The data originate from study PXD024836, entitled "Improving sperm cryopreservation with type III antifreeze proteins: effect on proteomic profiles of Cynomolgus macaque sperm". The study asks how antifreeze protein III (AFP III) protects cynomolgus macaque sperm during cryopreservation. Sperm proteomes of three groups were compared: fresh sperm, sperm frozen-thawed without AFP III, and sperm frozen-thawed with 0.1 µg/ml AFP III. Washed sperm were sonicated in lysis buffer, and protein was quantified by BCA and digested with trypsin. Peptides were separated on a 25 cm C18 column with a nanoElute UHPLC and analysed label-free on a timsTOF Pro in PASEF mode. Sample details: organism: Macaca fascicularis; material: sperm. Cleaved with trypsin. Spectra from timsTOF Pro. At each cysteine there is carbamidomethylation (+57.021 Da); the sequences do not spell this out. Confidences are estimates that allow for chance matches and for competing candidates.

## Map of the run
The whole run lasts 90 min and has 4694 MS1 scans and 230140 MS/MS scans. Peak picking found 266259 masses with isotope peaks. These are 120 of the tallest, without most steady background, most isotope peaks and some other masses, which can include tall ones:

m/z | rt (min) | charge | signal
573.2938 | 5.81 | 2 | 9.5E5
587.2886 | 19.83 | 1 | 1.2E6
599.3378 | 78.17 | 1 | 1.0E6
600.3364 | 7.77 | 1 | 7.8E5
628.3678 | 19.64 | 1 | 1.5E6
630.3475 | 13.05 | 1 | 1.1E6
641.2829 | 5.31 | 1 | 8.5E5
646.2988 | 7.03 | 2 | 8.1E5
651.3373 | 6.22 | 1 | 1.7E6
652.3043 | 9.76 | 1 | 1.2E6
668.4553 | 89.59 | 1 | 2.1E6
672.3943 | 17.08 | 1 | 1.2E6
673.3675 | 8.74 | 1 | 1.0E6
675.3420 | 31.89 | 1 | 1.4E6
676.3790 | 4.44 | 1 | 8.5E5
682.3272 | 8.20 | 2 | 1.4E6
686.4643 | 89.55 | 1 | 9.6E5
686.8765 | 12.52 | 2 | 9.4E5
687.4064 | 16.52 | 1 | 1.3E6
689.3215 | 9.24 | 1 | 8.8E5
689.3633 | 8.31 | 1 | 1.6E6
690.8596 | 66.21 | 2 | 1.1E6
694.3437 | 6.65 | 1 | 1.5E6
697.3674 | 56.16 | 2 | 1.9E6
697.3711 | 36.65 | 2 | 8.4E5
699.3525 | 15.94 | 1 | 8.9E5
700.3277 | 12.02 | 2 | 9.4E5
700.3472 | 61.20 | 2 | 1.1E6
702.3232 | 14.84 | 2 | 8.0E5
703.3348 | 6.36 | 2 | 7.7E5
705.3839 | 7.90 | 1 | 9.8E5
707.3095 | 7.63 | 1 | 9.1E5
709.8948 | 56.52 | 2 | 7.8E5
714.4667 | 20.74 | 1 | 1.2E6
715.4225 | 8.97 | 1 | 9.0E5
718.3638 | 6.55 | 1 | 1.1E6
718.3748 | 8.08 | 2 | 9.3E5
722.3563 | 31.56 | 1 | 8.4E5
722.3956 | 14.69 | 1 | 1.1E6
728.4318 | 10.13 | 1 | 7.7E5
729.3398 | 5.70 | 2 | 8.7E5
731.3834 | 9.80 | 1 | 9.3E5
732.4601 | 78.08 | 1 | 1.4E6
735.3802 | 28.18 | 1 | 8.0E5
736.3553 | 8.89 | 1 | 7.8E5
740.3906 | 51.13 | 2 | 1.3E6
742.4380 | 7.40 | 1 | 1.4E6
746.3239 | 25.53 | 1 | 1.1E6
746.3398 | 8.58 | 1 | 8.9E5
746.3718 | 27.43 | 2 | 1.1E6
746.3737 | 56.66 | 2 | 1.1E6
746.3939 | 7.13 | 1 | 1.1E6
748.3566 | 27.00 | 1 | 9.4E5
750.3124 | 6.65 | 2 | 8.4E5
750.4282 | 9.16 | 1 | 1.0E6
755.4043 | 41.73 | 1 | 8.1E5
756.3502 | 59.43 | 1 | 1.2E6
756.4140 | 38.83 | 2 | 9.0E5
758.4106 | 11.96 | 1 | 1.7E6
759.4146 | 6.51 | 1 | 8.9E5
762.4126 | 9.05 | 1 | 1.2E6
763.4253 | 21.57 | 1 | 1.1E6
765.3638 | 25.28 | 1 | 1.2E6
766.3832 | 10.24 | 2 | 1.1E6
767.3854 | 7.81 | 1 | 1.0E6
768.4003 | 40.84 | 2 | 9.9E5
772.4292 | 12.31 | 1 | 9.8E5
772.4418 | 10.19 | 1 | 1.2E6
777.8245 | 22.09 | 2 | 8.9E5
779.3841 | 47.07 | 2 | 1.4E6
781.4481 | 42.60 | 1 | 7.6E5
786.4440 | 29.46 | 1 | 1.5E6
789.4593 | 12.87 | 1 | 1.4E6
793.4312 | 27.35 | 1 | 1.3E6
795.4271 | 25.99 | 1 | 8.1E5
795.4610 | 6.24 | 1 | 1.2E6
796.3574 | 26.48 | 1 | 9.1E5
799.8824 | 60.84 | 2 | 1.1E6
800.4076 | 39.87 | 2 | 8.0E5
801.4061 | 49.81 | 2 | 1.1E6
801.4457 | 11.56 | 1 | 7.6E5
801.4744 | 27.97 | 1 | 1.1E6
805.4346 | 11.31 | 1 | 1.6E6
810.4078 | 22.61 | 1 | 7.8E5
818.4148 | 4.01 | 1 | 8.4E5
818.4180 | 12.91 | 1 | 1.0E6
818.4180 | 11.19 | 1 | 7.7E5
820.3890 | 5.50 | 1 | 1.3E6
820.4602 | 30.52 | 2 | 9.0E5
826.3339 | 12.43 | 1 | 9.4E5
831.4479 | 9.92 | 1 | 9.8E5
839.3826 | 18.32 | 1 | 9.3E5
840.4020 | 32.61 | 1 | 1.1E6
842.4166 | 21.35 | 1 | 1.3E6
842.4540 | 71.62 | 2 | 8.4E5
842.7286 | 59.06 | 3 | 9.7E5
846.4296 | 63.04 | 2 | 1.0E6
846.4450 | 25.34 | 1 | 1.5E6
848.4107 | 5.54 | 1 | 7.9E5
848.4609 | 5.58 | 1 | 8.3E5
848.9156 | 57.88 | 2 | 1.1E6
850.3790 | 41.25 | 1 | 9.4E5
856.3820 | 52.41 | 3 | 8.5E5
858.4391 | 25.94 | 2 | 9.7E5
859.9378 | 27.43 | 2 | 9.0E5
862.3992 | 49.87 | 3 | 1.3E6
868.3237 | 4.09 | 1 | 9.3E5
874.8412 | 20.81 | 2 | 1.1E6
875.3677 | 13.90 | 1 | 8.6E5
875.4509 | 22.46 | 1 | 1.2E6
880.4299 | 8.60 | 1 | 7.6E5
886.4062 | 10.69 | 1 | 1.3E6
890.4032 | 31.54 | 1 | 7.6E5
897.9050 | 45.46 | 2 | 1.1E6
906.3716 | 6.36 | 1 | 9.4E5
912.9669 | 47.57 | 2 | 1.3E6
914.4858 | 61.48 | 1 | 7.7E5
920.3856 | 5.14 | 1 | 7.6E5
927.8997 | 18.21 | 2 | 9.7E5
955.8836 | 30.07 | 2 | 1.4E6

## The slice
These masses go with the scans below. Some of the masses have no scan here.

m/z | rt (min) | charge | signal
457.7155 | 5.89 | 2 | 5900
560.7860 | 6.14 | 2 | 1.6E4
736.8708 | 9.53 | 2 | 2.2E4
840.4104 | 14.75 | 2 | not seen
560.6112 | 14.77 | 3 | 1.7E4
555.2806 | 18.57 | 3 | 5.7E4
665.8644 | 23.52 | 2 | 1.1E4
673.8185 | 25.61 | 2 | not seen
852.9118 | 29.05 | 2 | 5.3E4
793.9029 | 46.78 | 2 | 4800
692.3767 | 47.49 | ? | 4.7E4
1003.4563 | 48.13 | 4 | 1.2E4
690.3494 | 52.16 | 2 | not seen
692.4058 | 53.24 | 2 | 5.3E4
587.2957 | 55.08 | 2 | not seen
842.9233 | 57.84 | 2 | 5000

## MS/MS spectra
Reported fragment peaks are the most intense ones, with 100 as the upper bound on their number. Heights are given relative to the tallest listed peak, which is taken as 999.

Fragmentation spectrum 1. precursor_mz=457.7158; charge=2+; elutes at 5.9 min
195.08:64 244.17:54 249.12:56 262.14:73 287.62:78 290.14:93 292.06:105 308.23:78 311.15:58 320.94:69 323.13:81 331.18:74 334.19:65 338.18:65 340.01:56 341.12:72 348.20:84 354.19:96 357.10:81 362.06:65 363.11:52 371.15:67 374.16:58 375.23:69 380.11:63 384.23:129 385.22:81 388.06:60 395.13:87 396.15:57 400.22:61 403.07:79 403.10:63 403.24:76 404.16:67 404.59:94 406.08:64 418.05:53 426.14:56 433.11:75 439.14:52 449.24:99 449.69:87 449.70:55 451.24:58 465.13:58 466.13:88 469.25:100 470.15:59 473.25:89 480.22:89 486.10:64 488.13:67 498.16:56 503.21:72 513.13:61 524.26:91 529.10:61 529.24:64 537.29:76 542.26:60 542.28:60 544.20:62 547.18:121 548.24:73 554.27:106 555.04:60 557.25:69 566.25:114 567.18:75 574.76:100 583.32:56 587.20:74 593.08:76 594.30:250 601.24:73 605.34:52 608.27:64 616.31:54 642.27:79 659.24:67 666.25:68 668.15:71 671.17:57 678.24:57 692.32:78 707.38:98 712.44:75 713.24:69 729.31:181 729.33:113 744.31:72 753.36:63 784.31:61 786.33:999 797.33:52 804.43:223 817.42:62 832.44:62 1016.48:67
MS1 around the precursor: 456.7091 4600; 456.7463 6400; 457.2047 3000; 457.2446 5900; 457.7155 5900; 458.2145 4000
Fragment matches: y6+ at 786.33, y5+ at 729.31, y4+ at 566.25, y2+ at 290.14, b3-H2O+ at 331.18, y4-H2O+ at 548.24, b5-NH3+ at 608.27
What it could be:
* KGYFEDR	60%
* other	40%

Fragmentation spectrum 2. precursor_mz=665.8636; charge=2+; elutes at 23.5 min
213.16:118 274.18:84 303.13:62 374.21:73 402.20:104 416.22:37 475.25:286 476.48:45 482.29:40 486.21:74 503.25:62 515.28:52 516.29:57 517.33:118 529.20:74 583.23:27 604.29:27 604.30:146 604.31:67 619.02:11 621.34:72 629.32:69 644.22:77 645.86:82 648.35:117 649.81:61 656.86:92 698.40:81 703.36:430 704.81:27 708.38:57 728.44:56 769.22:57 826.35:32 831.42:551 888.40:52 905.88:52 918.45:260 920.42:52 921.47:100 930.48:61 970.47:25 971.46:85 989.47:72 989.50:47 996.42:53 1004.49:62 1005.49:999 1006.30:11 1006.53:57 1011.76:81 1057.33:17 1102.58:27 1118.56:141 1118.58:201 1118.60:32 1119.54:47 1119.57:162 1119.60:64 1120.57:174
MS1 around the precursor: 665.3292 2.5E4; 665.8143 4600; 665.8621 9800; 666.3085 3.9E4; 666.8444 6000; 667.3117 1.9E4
Fragment matches: y9+ at 1005.49, y7+ at 831.42, y6+ at 703.36, y4+ at 475.25, y8+ at 918.45, y10+ at 1118.58, y5+ at 604.30, b2+ at 213.16, int SSQV at 402.20, prec-H2O++ at 656.86, y2+ at 274.18, y9++ at 503.25, int SSQ at 303.13, b5-H2O+ at 482.29, y7++ at 416.22
What it could be:
* VLISSQVESNVR	99%

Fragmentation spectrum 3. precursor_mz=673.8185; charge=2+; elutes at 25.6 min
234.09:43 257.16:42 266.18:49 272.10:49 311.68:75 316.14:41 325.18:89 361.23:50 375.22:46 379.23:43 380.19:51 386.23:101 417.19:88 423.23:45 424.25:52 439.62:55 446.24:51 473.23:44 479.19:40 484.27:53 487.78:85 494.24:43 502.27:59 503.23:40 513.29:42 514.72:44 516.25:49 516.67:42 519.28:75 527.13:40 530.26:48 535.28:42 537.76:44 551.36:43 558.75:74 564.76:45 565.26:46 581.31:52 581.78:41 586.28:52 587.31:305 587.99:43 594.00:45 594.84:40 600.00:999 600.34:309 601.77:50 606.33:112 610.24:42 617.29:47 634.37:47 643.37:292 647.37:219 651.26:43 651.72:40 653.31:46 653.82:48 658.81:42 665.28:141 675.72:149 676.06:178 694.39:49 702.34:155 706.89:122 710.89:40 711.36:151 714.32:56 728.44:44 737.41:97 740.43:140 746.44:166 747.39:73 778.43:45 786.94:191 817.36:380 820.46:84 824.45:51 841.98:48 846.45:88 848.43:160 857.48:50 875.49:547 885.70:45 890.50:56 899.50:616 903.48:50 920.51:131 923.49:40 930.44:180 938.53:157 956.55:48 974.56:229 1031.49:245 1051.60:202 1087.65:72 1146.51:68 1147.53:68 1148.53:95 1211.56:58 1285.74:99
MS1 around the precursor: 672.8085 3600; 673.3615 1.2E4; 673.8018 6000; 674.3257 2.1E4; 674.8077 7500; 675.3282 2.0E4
Fragment matches: y7+ at 817.36, y5+ at 587.31, y9+ at 1031.49, y8+ at 930.44, y6+ at 702.34, b4+ at 417.19, y10+ at 1146.51, y9++ at 516.25, y10-NH3++ at 565.26, y10-H2O++ at 564.76, y4-NH3+ at 473.23, y2-NH3+ at 257.16, b3+ at 316.14
What it could be:
* SLDTLDDPDTVR	99%

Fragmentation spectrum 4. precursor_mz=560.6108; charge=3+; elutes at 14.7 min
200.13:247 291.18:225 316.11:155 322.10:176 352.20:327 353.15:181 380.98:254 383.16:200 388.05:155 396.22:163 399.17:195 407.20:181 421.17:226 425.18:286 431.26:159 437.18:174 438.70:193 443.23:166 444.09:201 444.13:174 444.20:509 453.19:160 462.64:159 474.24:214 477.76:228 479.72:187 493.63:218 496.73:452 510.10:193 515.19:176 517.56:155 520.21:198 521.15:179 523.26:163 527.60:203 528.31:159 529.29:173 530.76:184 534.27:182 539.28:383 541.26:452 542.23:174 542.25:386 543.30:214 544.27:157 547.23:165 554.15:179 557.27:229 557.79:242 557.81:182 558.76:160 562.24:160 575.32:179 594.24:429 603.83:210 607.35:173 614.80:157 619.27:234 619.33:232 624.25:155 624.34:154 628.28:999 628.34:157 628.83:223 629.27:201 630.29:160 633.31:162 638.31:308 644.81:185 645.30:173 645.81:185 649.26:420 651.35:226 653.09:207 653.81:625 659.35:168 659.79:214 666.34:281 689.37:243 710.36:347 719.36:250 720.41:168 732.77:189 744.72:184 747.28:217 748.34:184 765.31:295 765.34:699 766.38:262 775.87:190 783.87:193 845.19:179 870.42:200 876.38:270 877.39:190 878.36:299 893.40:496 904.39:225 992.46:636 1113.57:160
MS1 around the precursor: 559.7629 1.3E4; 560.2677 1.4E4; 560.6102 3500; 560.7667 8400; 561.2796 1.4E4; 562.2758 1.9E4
Fragment matches: y5+ at 628.28, y6+ at 765.34, y8+ at 992.46, y11++ at 653.81, y3+ at 444.20, y7+ at 893.40, y8++ at 496.73, prec-CH4SO+++ at 539.28, y12++ at 710.36, y7-NH3+ at 876.38, b5-H2O+ at 557.27, y13++ at 783.87, y11-H2O++ at 644.81, y11-NH3++ at 645.30, b4-H2O+ at 443.23, y9-H2O++ at 544.27
What it could be:
* LM(+15.99)ISNIVQHSPHCK	99%

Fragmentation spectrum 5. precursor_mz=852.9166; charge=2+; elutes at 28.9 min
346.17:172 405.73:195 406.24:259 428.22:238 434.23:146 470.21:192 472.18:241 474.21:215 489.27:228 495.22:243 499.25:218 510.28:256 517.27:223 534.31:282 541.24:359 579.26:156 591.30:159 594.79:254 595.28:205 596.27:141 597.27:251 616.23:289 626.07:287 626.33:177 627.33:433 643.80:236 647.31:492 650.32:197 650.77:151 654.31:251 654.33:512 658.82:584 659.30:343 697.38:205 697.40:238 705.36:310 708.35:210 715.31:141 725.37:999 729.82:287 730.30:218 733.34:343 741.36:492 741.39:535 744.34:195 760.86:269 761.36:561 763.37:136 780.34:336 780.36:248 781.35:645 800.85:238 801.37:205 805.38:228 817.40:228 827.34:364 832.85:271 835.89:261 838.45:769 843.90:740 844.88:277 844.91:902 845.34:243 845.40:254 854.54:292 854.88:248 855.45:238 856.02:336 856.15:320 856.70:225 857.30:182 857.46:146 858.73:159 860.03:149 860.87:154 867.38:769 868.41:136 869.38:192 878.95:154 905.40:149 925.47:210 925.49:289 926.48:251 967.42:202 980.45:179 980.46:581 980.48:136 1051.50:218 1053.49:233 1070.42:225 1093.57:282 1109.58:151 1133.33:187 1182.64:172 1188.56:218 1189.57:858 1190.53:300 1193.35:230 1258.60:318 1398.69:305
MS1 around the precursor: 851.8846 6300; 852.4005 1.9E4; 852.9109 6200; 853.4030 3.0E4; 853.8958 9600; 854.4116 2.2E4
Fragment matches: b7+ at 725.37, b8+ at 838.45, y8+ at 867.38, prec-H2O++ at 843.90, y12++ at 658.82, y9+ at 980.46, b6+ at 654.33, b14+ at 1398.69, b9+ at 925.49, y14++ at 760.86, y11++ at 594.79, y7+ at 780.36, y4+ at 495.22, y15++ at 817.40, b5+ at 517.27, y10+ at 1051.50, y11+ at 1188.56, b7-NH3+ at 708.35, int GFQH at 470.21, b11+ at 1109.58, y5+ at 596.27
What it could be:
* ALGFQHALSPSTSTCK	99%

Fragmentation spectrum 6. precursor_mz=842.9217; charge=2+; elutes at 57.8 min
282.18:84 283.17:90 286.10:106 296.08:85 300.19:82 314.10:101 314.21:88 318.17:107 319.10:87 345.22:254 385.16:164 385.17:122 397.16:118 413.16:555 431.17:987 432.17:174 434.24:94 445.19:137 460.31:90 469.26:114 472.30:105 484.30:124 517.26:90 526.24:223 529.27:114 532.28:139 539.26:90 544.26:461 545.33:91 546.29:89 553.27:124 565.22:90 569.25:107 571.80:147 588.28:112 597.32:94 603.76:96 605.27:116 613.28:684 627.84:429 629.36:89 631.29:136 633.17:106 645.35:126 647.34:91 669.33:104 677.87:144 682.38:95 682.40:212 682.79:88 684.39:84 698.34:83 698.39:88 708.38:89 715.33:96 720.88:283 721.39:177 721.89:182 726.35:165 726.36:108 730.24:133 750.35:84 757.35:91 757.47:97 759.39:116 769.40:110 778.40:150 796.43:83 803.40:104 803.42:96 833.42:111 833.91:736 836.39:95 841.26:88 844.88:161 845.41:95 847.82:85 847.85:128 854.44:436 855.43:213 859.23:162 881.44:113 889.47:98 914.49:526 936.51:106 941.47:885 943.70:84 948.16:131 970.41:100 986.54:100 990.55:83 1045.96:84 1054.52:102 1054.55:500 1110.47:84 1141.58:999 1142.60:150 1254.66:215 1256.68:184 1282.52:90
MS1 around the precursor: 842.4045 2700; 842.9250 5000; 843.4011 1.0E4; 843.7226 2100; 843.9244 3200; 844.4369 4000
Fragment matches: y11+ at 1141.58, b4+ at 431.17, y9+ at 941.47, prec-H2O++ at 833.91, b6-H2O+ at 613.28, b4-H2O+ at 413.16, y10+ at 1054.55, b5+ at 544.26, y8+ at 854.44, y12++ at 627.84, y14++ at 720.88, y3+ at 345.22, b5-H2O+ at 526.24, y12+ at 1254.66, y6+ at 682.40, y15++ at 778.40, b6+ at 631.29, b12-H2O++ at 605.27, y15-H2O++ at 769.40, b7-H2O+ at 726.36, b3-H2O+ at 314.10, y5+ at 545.33
What it could be:
* EDSVISLSGDHSIIGR	99%

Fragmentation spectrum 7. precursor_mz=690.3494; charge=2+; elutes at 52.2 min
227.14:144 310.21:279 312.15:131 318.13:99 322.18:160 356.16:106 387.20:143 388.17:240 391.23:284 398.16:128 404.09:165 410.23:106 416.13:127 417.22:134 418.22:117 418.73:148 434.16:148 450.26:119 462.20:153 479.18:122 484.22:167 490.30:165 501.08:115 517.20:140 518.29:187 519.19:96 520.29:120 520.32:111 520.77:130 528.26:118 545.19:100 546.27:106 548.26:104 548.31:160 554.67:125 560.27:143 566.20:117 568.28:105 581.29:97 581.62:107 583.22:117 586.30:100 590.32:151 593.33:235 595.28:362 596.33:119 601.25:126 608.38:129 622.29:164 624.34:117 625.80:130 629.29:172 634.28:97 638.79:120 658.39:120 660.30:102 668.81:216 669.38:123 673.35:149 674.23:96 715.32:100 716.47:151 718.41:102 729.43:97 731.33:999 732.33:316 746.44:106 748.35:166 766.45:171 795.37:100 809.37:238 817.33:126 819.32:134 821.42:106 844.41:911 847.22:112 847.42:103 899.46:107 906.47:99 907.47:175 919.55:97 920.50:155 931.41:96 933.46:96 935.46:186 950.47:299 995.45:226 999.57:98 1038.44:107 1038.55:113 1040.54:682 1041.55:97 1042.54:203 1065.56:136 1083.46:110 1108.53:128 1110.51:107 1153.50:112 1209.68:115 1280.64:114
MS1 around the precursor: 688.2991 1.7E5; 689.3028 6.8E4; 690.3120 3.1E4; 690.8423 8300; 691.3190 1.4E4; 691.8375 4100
Fragment matches: y5+ at 595.28, y7+ at 809.37, y8+ at 995.45, y9+ at 1108.53, y9-NH3++ at 546.27, y10-H2O++ at 581.29
What it could be:
* TVAIWDVAEGYR	80%
* other	20%

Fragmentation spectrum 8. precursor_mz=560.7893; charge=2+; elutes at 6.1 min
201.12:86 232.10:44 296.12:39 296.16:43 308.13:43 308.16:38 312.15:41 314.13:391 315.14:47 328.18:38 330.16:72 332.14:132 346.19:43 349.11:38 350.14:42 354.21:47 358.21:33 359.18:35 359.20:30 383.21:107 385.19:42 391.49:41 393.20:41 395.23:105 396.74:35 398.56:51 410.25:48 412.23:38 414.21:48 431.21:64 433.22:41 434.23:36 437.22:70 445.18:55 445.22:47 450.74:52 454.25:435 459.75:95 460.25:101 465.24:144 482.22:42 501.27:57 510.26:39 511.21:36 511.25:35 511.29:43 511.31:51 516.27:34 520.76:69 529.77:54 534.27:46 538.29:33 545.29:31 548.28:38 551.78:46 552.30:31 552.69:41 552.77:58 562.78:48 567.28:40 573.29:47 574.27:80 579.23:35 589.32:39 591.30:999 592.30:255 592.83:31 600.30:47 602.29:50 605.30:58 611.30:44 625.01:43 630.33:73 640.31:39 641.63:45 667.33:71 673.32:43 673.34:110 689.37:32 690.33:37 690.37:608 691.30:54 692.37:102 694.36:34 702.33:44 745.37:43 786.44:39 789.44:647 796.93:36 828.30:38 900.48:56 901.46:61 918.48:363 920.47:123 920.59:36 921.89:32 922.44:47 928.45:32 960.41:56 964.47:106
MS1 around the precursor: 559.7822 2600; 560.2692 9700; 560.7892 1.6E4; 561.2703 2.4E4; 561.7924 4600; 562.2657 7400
Fragment matches: y5+ at 591.30, y7+ at 789.44, y6+ at 690.37, y4+ at 454.25, b3-H2O+ at 314.13, y8+ at 918.48, int EVVH at 465.24, b3+ at 332.14, y6-NH3+ at 673.34, y3+ at 383.21, y7++ at 395.23, y8++ iso1 at 460.25, y8++ at 459.75, y5-NH3+ at 574.27, int TEV at 330.16, b6+ at 667.33, y4-NH3+ at 437.22, b4+ at 431.21, y8-NH3+ at 901.46, y8-H2O+ at 900.48, y8-H2O++ at 450.74, prec-H2O++ at 551.78, y5++ at 296.16, int TEV-H2O at 312.15, y9++ at 510.26, int EVV at 328.18, b9-H2O+ at 928.45
What it could be:
* TTEVVHAHAR	99%

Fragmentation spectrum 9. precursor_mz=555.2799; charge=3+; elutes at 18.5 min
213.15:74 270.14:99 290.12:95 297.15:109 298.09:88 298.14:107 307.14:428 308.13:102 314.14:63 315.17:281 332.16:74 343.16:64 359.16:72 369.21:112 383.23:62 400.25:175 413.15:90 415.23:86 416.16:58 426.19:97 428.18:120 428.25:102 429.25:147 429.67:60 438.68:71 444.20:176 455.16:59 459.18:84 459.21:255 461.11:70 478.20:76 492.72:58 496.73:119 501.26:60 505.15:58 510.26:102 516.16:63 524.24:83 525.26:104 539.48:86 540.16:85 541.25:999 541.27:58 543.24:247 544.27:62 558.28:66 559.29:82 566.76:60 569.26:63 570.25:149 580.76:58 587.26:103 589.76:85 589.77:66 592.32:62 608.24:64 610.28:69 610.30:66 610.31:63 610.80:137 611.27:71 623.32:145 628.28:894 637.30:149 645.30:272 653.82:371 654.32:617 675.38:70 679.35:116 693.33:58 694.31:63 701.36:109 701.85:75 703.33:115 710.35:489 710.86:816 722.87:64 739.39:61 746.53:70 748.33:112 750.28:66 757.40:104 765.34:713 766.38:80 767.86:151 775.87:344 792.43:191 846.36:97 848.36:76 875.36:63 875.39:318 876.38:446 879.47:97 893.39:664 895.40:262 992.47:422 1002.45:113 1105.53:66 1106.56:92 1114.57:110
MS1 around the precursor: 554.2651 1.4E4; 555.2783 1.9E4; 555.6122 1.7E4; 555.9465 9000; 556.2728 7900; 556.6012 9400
Against scan 4, the neutral mass is about 15.99 Da lighter. The peaks in common include that scan's y3+, y5+, y6+, y7+, y8+, y8++, y11++ and y12++. Moved by the same mass, divided by the ion's charge: scan 4's y13++ to 775.87.
Fragment matches: y4+ at 541.25, y5+ at 628.28, y12++ iso1 at 710.86, y6+ at 765.34, y7+ at 893.39, y12++ at 710.35, y7-NH3+ at 876.38, y2+ at 307.14, y8+ at 992.47, y11++ at 653.82, y13++ at 775.87, y7-H2O+ at 875.39, int ISN at 315.17, y11-NH3++ at 645.30, int HSPH at 459.21, y3+ at 444.20, y8++ at 496.73, b12++ at 679.35, y12-H2O++ at 701.36, int ISNI at 428.25, b9-NH3++ at 510.26, y3-H2O+ at 426.19, b10-NH3+ at 1106.56, int HC at 298.09, b5+ at 559.29, y12-NH3++ at 701.85, int MIS at 332.16, y7-NH3++ at 438.68, y5-H2O+ at 610.28, y10++ at 610.30, y9-H2O++ at 544.27, b5-H2O+ at 541.27
What it could be:
* LMISNIVQHSPHCK	99%

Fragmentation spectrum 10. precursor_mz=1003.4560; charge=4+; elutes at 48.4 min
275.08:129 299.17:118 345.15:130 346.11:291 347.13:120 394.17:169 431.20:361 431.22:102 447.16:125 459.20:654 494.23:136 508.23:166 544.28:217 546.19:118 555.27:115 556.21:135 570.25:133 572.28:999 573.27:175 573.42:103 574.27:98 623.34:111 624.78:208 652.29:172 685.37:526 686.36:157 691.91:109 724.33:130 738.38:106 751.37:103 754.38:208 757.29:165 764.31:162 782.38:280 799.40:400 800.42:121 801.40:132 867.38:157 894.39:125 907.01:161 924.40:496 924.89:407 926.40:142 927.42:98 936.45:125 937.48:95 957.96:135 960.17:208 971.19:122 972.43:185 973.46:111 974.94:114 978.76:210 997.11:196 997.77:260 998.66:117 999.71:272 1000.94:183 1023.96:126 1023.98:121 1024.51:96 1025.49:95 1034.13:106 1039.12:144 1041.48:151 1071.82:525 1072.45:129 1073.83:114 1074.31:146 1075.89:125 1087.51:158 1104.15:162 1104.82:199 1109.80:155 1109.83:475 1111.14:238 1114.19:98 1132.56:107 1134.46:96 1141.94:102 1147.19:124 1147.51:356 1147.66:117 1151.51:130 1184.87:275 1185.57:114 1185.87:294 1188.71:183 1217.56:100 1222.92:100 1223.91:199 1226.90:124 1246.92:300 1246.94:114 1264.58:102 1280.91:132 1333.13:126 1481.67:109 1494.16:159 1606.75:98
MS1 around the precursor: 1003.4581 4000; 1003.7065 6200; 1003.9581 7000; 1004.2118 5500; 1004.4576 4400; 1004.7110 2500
Fragment matches: b5+ at 572.28, b4+ at 459.20, b6+ at 685.37, y17++ at 924.40, b7+ at 799.40, a4+ at 431.20, y21-NH3++ at 1147.51, b3+ at 346.11, b7-NH3+ at 782.38, y32+++ at 1184.87, a5+ at 544.28, y7++ at 394.17, y27++ at 1494.16, y20++ at 1087.51, y28+++ at 1039.12, b2+ at 275.08, int QCGT at 447.16, y31+++ at 1147.19, b18-H2O++ at 1023.98, b17-NH3++ at 974.94, b9+ at 1024.51
What it could be:
* NCAILINPQGPFSQCHQVVPPQSSFASCVHGQCGTK	90%

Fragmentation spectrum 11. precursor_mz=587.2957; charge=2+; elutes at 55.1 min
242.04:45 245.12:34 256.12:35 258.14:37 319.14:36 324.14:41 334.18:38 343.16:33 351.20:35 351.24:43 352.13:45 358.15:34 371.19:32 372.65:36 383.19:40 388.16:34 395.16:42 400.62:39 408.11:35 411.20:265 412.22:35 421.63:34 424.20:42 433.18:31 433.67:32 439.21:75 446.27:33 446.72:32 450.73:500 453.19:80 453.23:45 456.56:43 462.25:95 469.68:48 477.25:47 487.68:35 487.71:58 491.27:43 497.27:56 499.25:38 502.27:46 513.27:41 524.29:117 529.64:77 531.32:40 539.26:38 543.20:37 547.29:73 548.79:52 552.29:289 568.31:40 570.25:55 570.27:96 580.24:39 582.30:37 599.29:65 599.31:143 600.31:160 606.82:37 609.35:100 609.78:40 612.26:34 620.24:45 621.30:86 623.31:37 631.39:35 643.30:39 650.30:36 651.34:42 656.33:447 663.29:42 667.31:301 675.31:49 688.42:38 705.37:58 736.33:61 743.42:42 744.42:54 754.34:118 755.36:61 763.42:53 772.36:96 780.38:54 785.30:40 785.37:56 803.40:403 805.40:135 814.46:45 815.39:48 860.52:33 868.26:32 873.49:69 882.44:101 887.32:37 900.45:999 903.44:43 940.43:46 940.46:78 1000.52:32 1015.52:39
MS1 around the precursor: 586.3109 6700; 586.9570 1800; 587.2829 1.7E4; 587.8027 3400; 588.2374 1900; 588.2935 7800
Fragment matches: y8+ at 900.45, y8++ at 450.73, y6+ at 656.33, y7+ at 803.40, int PFGHLD at 667.31, int PFGHL at 552.29, y5+ at 599.31, y8-H2O+ at 882.44, y4+ at 462.25, b9+ at 940.46, int PFGH at 439.21, b3-H2O+ at 256.12, b4+ at 371.19
What it could be:
* SSVPFGHLDSK	99%

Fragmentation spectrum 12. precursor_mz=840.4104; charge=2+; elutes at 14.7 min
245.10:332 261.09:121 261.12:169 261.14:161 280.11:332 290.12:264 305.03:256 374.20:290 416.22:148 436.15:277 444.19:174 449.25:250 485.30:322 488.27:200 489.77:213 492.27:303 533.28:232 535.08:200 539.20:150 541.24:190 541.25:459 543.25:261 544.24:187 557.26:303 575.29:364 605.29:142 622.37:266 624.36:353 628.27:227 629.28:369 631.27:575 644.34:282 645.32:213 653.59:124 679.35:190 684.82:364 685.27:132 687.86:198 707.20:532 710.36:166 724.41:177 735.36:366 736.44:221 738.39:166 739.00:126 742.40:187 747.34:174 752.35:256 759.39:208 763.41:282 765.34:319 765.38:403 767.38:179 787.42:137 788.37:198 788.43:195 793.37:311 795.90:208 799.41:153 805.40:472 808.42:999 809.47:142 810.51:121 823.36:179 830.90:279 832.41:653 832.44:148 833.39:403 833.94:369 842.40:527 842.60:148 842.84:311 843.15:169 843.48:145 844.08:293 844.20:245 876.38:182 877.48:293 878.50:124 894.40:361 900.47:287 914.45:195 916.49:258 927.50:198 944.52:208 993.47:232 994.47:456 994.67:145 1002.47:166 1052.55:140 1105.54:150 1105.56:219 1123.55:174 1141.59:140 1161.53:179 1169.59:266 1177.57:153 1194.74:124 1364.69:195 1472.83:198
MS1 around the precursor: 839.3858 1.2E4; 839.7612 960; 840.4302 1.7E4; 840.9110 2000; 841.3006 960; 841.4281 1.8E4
The same neutral mass as scan 4, in a different charge state and at about the same time. Recurring here: that scan's y3+, y5+, y6+ and y12++.
Fragment matches: prec-CH4SO++ at 808.42, y4+ at 541.25, b5+ at 575.29, y6+ at 765.34, b5-H2O+ at 557.26, b3+ at 374.20, y2-NH3+ at 290.12, y5+ at 628.27, y9+ at 1105.56, y11-NH3++ at 645.32, y7-NH3+ at 876.38, b13++ at 767.38, y3+ at 444.19, y6-H2O+ at 747.34, b2+ at 261.12, y12++ at 710.36, b9+ at 1052.55, b7+ at 787.42
What it could be:
* LM(+15.99)ISNIVQHSPHCK	90%

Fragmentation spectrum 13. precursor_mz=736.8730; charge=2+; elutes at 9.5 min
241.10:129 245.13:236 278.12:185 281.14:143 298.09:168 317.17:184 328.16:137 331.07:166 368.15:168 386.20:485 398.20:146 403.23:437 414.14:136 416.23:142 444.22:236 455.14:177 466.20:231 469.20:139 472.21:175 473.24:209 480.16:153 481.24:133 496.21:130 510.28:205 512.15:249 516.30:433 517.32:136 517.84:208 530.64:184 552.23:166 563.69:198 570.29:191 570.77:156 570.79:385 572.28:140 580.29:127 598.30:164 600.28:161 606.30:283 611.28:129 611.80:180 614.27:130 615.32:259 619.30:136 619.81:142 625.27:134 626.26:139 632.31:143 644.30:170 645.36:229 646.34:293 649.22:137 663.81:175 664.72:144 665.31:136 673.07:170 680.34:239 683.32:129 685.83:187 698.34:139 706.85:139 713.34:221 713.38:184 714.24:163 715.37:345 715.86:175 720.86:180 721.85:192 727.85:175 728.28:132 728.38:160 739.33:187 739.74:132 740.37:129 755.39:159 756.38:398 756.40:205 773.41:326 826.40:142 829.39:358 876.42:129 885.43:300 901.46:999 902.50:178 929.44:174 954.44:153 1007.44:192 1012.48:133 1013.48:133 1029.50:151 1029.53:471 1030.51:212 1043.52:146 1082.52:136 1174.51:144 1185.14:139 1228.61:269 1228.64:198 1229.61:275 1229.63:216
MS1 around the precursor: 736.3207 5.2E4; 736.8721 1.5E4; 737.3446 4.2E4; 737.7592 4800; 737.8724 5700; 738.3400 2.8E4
Fragment matches: y7+ at 901.46, y3-NH3+ at 386.20, y8+ at 1029.53, y3+ at 403.23, y4+ at 516.30, y9-NH3++ at 570.79, y6+ at 773.41, y10-NH3++ at 606.30, y11++ at 680.34, b2+ at 245.13, b4+ at 444.22, y5+ at 645.36, y6-NH3+ at 756.40, y10+ at 1228.64, y9-H2O++ at 570.29, prec-NH3++ at 728.38, y6-H2O+ at 755.39, a4+ at 416.23, b5+ at 572.28, y8-NH3+ at 1012.48, y8-NH3+ iso1 at 1013.48, b6-NH3+ at 683.32
What it could be:
* LMAQQQQELQQK	99%

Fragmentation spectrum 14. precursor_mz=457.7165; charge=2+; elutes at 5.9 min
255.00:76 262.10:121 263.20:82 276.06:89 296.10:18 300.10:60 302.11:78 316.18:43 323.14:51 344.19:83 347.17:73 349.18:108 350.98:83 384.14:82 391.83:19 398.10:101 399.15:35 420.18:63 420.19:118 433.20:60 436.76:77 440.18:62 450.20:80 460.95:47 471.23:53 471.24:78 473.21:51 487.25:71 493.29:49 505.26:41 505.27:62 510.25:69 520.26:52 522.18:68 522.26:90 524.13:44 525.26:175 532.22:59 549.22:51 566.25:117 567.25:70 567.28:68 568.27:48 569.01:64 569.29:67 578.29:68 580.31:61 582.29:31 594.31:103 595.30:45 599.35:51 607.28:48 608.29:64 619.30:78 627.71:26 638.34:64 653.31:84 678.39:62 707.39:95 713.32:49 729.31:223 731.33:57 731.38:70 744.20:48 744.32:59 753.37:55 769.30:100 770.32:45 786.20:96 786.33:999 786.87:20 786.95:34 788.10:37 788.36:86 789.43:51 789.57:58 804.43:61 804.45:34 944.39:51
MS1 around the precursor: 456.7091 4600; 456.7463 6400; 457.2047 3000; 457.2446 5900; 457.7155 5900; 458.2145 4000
Fragment matches: -
What it could be: none found

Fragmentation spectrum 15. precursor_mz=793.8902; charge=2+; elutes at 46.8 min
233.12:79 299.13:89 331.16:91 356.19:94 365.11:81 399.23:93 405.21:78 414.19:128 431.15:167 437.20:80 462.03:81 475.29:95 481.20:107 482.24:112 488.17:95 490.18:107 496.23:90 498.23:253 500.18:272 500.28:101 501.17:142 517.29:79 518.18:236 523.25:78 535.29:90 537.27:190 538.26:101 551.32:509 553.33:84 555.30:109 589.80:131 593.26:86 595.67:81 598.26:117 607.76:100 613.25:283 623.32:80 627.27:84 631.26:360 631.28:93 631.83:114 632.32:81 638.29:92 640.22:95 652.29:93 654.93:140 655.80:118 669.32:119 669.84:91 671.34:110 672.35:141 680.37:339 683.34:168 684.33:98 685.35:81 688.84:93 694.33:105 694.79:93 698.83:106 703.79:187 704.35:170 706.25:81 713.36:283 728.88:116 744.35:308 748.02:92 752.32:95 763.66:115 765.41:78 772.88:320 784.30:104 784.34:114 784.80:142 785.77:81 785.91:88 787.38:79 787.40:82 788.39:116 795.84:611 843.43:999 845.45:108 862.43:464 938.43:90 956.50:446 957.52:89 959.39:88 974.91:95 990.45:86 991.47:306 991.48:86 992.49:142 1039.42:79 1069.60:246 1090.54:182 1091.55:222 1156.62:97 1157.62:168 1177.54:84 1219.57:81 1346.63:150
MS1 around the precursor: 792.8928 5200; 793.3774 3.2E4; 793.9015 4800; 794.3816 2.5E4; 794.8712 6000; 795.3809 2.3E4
Fragment matches: y7+ at 843.43, y5+ at 551.32, y8+ at 956.50, y6+ at 680.37, b6+ at 744.35, b5-H2O+ at 613.25, b4-H2O+ at 500.18, y9+ at 1069.60, b4+ at 518.18, b3+ at 431.15, y10+ at 1156.62, b5+ at 631.28, y9++ at 535.29
What it could be:
* DEWSLIYEPAHVK	99%

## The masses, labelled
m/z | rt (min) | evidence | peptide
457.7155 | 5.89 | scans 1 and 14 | KGYFEDR (uncertain)
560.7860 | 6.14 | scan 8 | TTEVVHAHAR
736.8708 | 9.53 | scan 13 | LMAQQQQELQQK
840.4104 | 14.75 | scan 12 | LM(+15.99)ISNIVQHSPHCK
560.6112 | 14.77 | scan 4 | LM(+15.99)ISNIVQHSPHCK
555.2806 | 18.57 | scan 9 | LMISNIVQHSPHCK
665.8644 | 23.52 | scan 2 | VLISSQVESNVR
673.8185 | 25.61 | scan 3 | SLDTLDDPDTVR
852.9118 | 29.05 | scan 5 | ALGFQHALSPSTSTCK
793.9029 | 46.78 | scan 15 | DEWSLIYEPAHVK
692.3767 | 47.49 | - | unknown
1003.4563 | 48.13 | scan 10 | NCAILINPQGPFSQCHQVVPPQSSFASCVHGQCGTK
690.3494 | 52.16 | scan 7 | TVAIWDVAEGYR (uncertain)
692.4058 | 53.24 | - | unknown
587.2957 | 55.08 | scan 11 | SSVPFGHLDSK
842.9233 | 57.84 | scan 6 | EDSVISLSGDHSIIGR